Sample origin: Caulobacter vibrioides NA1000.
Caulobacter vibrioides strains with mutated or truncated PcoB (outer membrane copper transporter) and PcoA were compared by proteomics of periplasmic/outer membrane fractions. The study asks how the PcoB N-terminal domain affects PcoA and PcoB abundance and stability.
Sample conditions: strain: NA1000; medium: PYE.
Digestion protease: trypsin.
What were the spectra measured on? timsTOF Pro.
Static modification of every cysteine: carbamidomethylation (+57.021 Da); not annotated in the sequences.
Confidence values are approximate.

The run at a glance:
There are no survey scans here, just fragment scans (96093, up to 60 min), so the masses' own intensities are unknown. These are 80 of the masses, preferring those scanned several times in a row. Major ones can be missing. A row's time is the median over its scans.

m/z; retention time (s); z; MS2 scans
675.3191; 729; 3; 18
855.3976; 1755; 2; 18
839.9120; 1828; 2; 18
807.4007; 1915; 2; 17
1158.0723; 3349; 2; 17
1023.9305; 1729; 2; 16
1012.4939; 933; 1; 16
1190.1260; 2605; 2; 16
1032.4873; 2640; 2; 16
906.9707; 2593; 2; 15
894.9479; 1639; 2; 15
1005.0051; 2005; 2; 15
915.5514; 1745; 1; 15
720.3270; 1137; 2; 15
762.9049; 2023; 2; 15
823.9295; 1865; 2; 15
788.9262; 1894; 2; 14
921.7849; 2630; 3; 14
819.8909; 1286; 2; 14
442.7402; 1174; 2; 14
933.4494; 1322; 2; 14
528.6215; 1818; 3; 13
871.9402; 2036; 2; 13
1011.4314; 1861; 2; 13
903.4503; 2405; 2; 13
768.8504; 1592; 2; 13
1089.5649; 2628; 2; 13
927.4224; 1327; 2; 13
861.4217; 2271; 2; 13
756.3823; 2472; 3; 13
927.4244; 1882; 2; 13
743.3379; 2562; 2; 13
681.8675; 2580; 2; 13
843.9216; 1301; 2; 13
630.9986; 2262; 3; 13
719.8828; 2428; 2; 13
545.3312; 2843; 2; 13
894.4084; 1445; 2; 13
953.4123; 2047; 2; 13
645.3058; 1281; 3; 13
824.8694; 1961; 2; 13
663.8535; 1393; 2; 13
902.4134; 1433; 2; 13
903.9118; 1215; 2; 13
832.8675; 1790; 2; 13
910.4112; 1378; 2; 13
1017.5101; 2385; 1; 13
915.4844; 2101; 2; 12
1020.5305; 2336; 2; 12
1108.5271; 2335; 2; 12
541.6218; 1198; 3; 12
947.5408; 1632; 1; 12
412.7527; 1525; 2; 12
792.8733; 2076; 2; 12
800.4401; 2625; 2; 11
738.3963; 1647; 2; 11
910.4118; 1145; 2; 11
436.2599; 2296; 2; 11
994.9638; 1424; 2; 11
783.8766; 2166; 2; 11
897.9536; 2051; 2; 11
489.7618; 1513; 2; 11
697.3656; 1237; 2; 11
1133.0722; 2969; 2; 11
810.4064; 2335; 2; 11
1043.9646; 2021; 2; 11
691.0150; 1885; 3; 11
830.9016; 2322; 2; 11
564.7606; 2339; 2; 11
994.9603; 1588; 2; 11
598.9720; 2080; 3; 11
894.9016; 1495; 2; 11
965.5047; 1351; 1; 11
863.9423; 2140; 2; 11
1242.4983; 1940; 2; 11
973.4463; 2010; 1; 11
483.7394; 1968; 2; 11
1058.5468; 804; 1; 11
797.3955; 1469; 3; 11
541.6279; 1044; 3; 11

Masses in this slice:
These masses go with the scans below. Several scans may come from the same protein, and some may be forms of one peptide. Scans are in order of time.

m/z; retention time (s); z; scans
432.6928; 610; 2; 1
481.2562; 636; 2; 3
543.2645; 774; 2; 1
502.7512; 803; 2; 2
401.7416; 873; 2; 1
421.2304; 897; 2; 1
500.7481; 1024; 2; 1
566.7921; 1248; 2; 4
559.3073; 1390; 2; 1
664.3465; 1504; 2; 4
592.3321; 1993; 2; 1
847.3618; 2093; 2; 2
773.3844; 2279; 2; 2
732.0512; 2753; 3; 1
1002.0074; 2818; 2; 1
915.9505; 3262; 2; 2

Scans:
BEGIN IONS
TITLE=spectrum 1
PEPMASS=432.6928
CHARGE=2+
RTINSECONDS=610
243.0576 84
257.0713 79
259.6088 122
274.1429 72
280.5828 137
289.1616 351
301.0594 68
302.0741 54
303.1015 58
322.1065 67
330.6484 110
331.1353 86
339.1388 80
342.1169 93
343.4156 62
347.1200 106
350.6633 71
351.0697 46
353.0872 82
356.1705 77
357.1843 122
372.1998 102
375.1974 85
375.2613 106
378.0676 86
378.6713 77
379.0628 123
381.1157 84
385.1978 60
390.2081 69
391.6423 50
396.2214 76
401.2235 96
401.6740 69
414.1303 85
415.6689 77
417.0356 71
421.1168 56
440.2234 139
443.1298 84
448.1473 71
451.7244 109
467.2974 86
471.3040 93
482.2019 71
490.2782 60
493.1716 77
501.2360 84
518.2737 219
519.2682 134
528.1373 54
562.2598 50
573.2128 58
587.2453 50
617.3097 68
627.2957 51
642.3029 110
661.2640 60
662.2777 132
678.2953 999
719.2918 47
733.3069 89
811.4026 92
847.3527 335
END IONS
Proposed peptide: WCQTGGR, probability 0.95
Source protein: Pentapeptide repeat protein (CCNA_02342, A0A0H3CBU5)
Interpreted peaks:
ion	m/z
y3	289.1616
y6-H2O++	330.6484
y6-NH3++	331.1353
b2	347.1200
y4-H2O	372.1998
y4	390.2081
y5-NH3	501.2360
y5	518.2737
y6-NH3	661.2640
y6	678.2953

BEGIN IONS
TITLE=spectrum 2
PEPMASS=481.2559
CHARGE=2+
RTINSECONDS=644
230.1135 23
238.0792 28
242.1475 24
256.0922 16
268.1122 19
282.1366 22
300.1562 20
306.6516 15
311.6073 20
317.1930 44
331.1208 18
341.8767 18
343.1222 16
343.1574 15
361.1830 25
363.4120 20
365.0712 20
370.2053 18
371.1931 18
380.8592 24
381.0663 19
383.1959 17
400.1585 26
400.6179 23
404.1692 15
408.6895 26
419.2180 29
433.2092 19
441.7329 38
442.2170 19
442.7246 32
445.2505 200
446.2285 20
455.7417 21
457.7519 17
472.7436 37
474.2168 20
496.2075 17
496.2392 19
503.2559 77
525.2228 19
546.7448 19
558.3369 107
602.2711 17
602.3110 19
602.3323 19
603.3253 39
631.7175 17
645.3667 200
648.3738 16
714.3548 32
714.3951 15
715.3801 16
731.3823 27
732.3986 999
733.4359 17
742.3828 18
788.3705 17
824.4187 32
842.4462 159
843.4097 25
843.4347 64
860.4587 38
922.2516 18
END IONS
Proposed peptide: TQSSLQAAR, probability 0.99
Source protein: Pentapeptide repeat protein (CCNA_02342, A0A0H3CBU5)
Interpreted peaks:
ion	m/z
b2	230.1135
internal LQ	242.1475
y3	317.1930
y4	445.2505
precursor-NH3++	472.7436
y5	558.3369
y6	645.3667
y7-H2O	714.3951
y7	732.3986
y8-H2O	842.4462
y8-NH3	843.4347
y8	860.4587

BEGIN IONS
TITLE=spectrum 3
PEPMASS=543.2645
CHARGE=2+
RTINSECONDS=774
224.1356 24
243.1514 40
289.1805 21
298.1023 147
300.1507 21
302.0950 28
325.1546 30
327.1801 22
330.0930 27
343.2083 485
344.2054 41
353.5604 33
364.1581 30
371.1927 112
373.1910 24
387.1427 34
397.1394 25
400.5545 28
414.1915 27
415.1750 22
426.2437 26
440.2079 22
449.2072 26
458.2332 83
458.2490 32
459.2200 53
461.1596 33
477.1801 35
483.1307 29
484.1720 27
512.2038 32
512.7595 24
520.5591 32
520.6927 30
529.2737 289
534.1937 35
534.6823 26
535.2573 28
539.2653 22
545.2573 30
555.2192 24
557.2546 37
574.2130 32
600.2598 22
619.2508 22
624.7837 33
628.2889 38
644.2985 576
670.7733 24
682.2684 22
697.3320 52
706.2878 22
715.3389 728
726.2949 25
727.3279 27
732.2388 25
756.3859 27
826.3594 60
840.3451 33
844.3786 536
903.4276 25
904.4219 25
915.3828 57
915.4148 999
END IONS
Proposed peptide: AVAEADADPAR, probability 0.99
Source protein: Alanine racemase (CCNA_03204, A0A0H3CCM6)
Interpreted peaks:
ion	m/z
b3-H2O	224.1356
internal DAD	302.0950
y3	343.2083
b4	371.1927
y9-H2O++	449.2072
y4	458.2332
y5	529.2737
b6	557.2546
b7	628.2889
y6	644.2985
y7-H2O	697.3320
y7	715.3389
y8-H2O	826.3594
y8	844.3786
y9	915.4148

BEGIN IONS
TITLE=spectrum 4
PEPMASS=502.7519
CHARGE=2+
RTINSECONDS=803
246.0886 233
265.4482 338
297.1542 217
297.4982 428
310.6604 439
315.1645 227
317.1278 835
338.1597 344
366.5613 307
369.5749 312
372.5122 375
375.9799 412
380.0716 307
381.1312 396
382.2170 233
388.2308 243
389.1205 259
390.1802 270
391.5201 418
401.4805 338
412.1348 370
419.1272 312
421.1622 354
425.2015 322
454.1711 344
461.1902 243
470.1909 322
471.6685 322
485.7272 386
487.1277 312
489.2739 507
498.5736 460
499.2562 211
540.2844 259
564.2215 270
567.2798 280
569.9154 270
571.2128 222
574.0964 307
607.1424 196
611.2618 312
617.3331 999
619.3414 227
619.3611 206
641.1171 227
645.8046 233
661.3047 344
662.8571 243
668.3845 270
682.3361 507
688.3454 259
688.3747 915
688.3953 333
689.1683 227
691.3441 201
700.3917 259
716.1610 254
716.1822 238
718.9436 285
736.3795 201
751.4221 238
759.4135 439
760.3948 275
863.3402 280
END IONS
Proposed peptide: MNAAQSVAGR, probability 0.90
Source protein: Pentapeptide repeat protein (CCNA_02342, A0A0H3CBU5)
Interpreted peaks:
ion	m/z
b2	246.0886
b3	317.1278
y5	489.2739
y6	617.3331
y7	688.3747
y8	759.4135

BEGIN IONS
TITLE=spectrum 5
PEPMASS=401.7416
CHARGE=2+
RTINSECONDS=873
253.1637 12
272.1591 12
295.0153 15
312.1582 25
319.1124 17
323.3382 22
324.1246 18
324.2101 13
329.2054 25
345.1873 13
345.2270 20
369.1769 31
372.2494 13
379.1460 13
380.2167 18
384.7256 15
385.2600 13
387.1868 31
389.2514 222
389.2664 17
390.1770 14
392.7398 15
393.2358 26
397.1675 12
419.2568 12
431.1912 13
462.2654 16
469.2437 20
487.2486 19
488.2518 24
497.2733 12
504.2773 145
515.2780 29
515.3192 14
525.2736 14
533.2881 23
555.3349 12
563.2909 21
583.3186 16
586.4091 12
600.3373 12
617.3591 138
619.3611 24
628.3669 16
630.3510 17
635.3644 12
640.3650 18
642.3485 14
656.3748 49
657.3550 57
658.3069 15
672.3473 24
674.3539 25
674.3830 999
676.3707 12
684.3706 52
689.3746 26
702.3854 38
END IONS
Proposed peptide: KGLDTLR, probability 0.99
Source protein: Pentapeptide repeat protein (CCNA_02342, A0A0H3CBU5)
Interpreted peaks:
ion	m/z
internal GLDT	387.1868
y3	389.2514
precursor-H2O++	392.7398
y4-NH3	487.2486
b5-H2O	497.2733
y4	504.2773
b5	515.2780
y5-NH3	600.3373
y5	617.3591
b6	628.3669
y6-H2O	656.3748
y6-NH3	657.3550
y6	674.3830

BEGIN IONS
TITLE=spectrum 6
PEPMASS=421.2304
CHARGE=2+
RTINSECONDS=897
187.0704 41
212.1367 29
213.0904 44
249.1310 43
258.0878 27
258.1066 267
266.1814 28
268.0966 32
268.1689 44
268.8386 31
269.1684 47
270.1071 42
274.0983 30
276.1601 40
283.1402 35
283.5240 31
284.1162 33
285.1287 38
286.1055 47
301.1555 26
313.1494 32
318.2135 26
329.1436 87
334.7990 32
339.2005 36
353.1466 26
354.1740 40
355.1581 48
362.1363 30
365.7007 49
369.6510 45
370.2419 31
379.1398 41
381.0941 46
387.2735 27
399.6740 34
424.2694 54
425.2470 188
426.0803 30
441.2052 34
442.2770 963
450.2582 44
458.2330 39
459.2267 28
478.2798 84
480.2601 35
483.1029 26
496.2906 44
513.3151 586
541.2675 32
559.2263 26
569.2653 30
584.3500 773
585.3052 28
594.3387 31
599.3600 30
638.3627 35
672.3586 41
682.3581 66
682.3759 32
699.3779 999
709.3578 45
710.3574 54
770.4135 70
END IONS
Proposed peptide: AADAAPGLR, probability 0.99
Source protein: Alanine racemase (CCNA_03204, A0A0H3CCM6)
Interpreted peaks:
ion	m/z
internal AD	187.0704
b3	258.1066
b4	329.1436
internal APGL	339.2005
internal DAAP	355.1581
y4-NH3	425.2470
y4	442.2770
y5-NH3	496.2906
y5	513.3151
y6	584.3500
y7-NH3	682.3581
y7	699.3779
y8	770.4135

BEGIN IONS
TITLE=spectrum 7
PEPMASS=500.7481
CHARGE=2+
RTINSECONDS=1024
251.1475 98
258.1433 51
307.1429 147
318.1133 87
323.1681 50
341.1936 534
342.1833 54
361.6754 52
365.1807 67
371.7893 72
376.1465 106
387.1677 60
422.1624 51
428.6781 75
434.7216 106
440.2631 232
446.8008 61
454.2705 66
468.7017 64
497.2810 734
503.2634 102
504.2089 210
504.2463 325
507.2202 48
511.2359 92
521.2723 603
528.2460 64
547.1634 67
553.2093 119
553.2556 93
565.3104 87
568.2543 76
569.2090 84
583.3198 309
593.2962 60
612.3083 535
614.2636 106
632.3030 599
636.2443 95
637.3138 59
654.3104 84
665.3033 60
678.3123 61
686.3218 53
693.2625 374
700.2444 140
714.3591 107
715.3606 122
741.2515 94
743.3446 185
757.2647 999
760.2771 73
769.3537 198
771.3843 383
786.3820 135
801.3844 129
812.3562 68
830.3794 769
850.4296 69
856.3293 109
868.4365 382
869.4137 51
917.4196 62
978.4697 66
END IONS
Proposed peptide: AVSMDGPPAR, probability 0.99
Source protein: Alanine racemase (CCNA_03204, A0A0H3CCM6)
Interpreted peaks:
ion	m/z
b3	258.1433
internal GPPA	323.1681
y4	440.2631
y5	497.2810
b5	504.2089
y6	612.3083
y7	743.3446
y8	830.3794
Probably mixed in: KPDYQPGMELHGK [z=3] - y3 341.1936, b4 504.2463, y5 583.3198, b5 632.3030, y6 714.3591, y8 868.4365, b8 917.4196

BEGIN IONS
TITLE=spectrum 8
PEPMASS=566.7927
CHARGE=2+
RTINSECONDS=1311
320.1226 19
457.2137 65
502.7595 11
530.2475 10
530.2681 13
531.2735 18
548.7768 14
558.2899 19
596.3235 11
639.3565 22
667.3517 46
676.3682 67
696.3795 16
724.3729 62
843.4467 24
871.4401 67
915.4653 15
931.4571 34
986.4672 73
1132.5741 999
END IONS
Proposed peptide: AGGRDPLGFDK, probability 0.99
Source protein: Alanine racemase (CCNA_03204, A0A0H3CCM6)
Interpreted peaks:
ion	m/z
internal GFD	320.1226
b5	457.2137
y9++	502.7595
y10++	531.2735
a7	639.3565
b7	667.3517
y6	676.3682
a8	696.3795
b8	724.3729
a9	843.4467
b9	871.4401
b10	986.4672
precursor	1132.5741

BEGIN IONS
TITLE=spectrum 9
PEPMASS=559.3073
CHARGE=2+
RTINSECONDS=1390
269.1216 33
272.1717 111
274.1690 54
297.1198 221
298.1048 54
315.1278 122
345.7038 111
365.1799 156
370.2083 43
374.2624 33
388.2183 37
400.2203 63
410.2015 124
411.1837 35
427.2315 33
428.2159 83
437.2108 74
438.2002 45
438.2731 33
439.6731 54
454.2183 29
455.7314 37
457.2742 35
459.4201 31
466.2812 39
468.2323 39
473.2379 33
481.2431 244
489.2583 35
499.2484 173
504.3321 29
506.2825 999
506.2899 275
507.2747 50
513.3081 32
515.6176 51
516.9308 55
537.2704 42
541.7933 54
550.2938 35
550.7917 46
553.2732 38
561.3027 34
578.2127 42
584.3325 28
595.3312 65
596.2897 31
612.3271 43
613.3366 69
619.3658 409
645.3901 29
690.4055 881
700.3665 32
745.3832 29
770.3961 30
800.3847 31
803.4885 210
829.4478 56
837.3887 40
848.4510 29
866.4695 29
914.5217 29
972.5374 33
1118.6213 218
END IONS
Proposed peptide: EGQIAIPHPR, probability 0.99
Source protein: Pentapeptide repeat protein (CCNA_02342, A0A0H3CBU5)
Interpreted peaks:
ion	m/z
y2	272.1717
b3-H2O	297.1198
b3-NH3	298.1048
b3	315.1278
y6++	345.7038
internal GQIA	370.2083
a4	400.2203
b4-H2O	410.2015
b4-NH3	411.1837
b4	428.2159
y8++	466.2812
b5-H2O	481.2431
y4-NH3	489.2583
b5	499.2484
y4	506.2825
precursor-H2O++	550.2938
precursor-NH3++	550.7917
b6	612.3271
y5	619.3658
y6	690.4055
y7	803.4885
y8-NH3	914.5217

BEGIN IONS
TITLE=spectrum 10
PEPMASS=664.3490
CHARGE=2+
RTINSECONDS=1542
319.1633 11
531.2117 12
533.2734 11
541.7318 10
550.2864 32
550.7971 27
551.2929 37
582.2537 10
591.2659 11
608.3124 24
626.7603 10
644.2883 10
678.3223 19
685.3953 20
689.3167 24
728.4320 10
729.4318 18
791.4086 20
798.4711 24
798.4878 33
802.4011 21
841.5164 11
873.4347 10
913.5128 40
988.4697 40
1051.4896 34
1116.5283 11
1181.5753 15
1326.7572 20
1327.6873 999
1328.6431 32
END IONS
Proposed peptide: LDGEDLRPLGDK, probability 0.90
Source protein: Pentapeptide repeat protein (CCNA_02342, A0A0H3CBU5)
Interpreted peaks:
ion	m/z
y3	319.1633
y10++	550.2864
y6	685.3953
y7	798.4878
y8	913.5128
b11	1181.5753
precursor	1327.6873
Probably mixed in: NVQDAIADAEQR [z=2] - y6 689.3167, y7 802.4011, y9 988.4697, y10 1116.5283

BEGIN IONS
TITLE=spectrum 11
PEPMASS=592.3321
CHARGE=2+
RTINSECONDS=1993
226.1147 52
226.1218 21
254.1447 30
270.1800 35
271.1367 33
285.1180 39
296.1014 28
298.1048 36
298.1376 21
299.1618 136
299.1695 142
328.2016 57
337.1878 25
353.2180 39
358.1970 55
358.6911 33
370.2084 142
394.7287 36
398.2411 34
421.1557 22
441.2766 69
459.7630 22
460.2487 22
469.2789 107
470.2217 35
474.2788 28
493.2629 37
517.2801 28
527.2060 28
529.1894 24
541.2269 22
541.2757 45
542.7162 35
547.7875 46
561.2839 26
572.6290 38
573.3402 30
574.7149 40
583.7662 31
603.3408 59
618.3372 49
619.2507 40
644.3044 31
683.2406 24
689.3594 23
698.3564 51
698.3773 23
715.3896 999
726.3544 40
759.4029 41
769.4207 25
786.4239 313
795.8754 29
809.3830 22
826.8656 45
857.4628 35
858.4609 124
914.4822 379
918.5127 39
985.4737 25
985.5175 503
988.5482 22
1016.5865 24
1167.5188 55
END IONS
Proposed peptide: VVAGAAPGSLWR, probability 0.99
Source protein: Alanine racemase (CCNA_03204, A0A0H3CCM6)
Interpreted peaks:
ion	m/z
b3	270.1800
internal VAGA	299.1695
y6++	358.1970
b5	398.2411
b6	469.2789
y3	474.2788
y10++	493.2629
internal PGSLW	541.2757
y5	618.3372
y6-NH3	698.3564
y6	715.3896
y7	786.4239
y8	857.4628
y9	914.4822
y10	985.5175

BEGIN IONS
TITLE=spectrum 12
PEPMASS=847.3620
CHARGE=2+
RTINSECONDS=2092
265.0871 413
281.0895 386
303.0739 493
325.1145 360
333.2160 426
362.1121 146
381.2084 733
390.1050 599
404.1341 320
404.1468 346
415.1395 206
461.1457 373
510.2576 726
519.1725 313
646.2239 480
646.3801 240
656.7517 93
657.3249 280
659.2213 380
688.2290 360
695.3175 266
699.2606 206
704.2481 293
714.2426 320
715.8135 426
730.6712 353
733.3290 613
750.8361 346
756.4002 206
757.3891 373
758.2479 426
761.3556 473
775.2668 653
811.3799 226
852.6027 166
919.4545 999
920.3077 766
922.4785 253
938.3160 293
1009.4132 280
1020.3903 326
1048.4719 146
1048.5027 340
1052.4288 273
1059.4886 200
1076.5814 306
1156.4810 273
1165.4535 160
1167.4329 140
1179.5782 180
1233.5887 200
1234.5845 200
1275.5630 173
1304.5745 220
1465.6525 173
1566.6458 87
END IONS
Proposed peptide: unassigned

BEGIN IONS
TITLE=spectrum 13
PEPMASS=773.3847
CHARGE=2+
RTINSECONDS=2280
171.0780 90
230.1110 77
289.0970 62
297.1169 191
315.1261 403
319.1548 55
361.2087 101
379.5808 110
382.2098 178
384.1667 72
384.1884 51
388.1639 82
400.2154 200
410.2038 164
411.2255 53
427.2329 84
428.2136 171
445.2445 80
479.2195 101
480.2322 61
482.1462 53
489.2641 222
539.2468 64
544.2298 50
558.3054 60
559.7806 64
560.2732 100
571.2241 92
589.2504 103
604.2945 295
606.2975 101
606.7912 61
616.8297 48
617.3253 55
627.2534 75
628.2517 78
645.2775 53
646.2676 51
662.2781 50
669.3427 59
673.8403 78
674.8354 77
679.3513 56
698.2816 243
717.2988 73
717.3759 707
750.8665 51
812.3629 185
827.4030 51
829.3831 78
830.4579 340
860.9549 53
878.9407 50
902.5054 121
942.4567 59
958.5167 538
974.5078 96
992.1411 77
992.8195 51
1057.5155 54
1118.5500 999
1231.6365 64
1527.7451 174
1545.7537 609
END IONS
Proposed peptide: EANLCGAILDGADVK, probability 0.99
Source protein: Pentapeptide repeat protein (CCNA_02342, A0A0H3CBU5)
Interpreted peaks:
ion	m/z
internal CGA	289.0970
b3-H2O	297.1169
b3	315.1261
y3	361.2087
internal NLC	388.1639
a4	400.2154
b4-H2O	410.2038
b4	428.2136
y5	489.2641
y11++	559.7806
b5-NH3	571.2241
y6	604.2945
b6-H2O	627.2534
b6-NH3	628.2517
b6	645.2775
b7-H2O	698.2816
y7	717.3759
b8-NH3	812.3629
b8	829.3831
y8	830.4579
b9	942.4567
y10	958.5167
b10	1057.5155
y11	1118.5500
y12	1231.6365
precursor	1545.7537

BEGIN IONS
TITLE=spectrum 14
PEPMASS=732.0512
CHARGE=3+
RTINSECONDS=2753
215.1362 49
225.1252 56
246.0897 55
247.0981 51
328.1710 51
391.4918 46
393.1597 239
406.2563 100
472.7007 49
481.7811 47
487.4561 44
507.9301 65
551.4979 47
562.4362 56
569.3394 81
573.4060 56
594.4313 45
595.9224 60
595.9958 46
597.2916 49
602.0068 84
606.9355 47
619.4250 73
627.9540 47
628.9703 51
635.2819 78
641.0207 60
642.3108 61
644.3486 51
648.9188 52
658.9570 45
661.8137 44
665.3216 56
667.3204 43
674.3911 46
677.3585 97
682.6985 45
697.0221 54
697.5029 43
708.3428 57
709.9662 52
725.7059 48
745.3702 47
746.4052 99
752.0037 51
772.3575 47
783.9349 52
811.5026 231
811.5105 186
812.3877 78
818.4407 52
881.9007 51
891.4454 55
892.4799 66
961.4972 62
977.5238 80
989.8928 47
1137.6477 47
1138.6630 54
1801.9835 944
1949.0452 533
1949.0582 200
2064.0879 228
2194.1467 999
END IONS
Proposed peptide: MNFPSTEHLPQTPLLVVDR, probability 0.40 or something else, probability 0.60
Source protein: Alanine racemase (CCNA_03204, A0A0H3CCM6), if the peptide is right
Interpreted peaks:
ion	m/z
b2	246.0897
b3	393.1597
y7++	406.2563
b8++	472.7007
y10++	569.3394
internal PSTEHL	665.3216
y7	811.5026
y16-H2O++	892.4799
y10	1137.6477
y16	1801.9835
y17	1949.0452
precursor	2194.1467

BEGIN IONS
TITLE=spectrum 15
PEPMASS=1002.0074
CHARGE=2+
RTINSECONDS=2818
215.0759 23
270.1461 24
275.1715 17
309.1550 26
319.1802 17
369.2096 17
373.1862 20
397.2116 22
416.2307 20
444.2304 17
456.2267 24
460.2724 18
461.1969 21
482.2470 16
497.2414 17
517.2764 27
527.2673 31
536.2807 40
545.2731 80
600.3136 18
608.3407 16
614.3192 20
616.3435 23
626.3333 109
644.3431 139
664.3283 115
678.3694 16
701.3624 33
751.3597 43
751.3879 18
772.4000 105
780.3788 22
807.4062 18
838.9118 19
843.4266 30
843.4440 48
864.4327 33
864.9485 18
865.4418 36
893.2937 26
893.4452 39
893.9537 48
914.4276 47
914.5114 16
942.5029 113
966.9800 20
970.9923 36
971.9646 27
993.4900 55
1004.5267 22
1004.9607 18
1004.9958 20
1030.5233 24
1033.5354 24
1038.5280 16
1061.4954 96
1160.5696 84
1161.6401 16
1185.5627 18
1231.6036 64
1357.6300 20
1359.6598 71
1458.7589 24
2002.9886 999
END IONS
Proposed peptide: AFGPATVGAAVFYSPEYAGK, probability 0.90
Source protein: Porin (CCNA_02741, A0A0H3CBE4)
Interpreted peaks:
ion	m/z
internal PAT	270.1461
y3	275.1715
b4	373.1862
a5	416.2307
b5	444.2304
internal VFYS	497.2414
a6	517.2764
b6-H2O	527.2673
b6	545.2731
a7	616.3435
b7-H2O	626.3333
b7	644.3431
y6	664.3283
b8	701.3624
y7	751.3597
b9	772.4000
y15++	780.3788
y16-NH3++	807.4062
b10	843.4440
y17++	864.4327
y8	914.4276
a11	914.5114
b11	942.5029
precursor-NH3++	993.4900
y9	1061.4954
y10	1160.5696
y11	1231.6036
y13	1359.6598
precursor	2002.9886

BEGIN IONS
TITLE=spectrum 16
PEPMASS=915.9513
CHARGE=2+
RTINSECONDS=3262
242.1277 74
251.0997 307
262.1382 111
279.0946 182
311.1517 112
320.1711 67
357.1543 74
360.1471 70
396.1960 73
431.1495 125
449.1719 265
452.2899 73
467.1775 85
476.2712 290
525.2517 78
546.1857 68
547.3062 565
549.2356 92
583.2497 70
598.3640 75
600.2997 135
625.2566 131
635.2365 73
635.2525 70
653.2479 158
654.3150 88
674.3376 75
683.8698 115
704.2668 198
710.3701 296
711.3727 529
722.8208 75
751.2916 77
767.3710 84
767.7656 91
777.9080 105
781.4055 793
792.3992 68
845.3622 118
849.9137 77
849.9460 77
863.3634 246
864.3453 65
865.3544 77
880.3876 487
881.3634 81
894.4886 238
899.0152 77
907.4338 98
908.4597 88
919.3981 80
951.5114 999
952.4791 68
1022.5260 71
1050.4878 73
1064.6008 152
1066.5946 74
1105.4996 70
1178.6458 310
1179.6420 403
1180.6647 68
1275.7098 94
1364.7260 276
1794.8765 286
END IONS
Proposed peptide: DYSTWNLGLAYALTDK, probability 0.99
Source protein: Porin (CCNA_02741, A0A0H3CBE4)
Interpreted peaks:
ion	m/z
a2	251.0997
y2	262.1382
b2	279.0946
b4-H2O	449.1719
b4	467.1775
y4	476.2712
y5	547.3062
a5	625.2566
b5-H2O	635.2525
b5	653.2479
y12-NH3++	674.3376
y6	710.3701
y7	781.4055
y15-NH3++	849.9137
b7-NH3	863.3634
b7	880.3876
y8	894.4886
precursor-NH3++	907.4338
b8-H2O	919.3981
y9	951.5114
b9	1050.4878
y10	1064.6008
y11	1178.6458
y11 13C	1179.6420
y12	1364.7260

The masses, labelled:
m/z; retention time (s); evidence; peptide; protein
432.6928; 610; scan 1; WCQTGGR; Pentapeptide repeat protein (A0A0H3CBU5)
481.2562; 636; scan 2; TQSSLQAAR; Pentapeptide repeat protein (A0A0H3CBU5)
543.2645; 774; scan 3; AVAEADADPAR; Alanine racemase (A0A0H3CCM6)
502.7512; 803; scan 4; MNAAQSVAGR; Pentapeptide repeat protein (A0A0H3CBU5)
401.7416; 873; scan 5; KGLDTLR; Pentapeptide repeat protein (A0A0H3CBU5)
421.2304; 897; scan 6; AADAAPGLR; Alanine racemase (A0A0H3CCM6)
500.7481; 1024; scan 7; AVSMDGPPAR; Alanine racemase (A0A0H3CCM6)
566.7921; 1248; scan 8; AGGRDPLGFDK; Alanine racemase (A0A0H3CCM6)
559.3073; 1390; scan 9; EGQIAIPHPR; Pentapeptide repeat protein (A0A0H3CBU5)
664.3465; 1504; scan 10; LDGEDLRPLGDK; Pentapeptide repeat protein (A0A0H3CBU5)
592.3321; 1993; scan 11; VVAGAAPGSLWR; Alanine racemase (A0A0H3CCM6)
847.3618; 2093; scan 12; unassigned; -
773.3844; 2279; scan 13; EANLCGAILDGADVK; Pentapeptide repeat protein (A0A0H3CBU5)
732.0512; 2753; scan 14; MNFPSTEHLPQTPLLVVDR (only a guess); Alanine racemase (A0A0H3CCM6), if the peptide is right
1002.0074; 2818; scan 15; AFGPATVGAAVFYSPEYAGK; Porin (A0A0H3CBE4)
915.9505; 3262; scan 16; DYSTWNLGLAYALTDK; Porin (A0A0H3CBE4)

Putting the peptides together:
- Scans 1, 2, 4, 5, 9, 10 and 13: 7 peptides of Pentapeptide repeat protein (CCNA_02342, A0A0H3CBU5). These scans cover residues 1-10, 122-138, 188-202, 259-265, 272-283 and 360-368 of its 421 residues.
- Scans 3, 6, 7, 8 and 11: 5 peptides of Alanine racemase (CCNA_03204, A0A0H3CCM6). These scans cover residues 162-170, 290-311 and 331-352 of its 402 residues. Scan 14 may belong here too.
- Scans 15 and 16: 2 peptides of Porin (CCNA_02741, A0A0H3CBE4). These scans cover residues 130-149 and 184-199 of its 230 residues.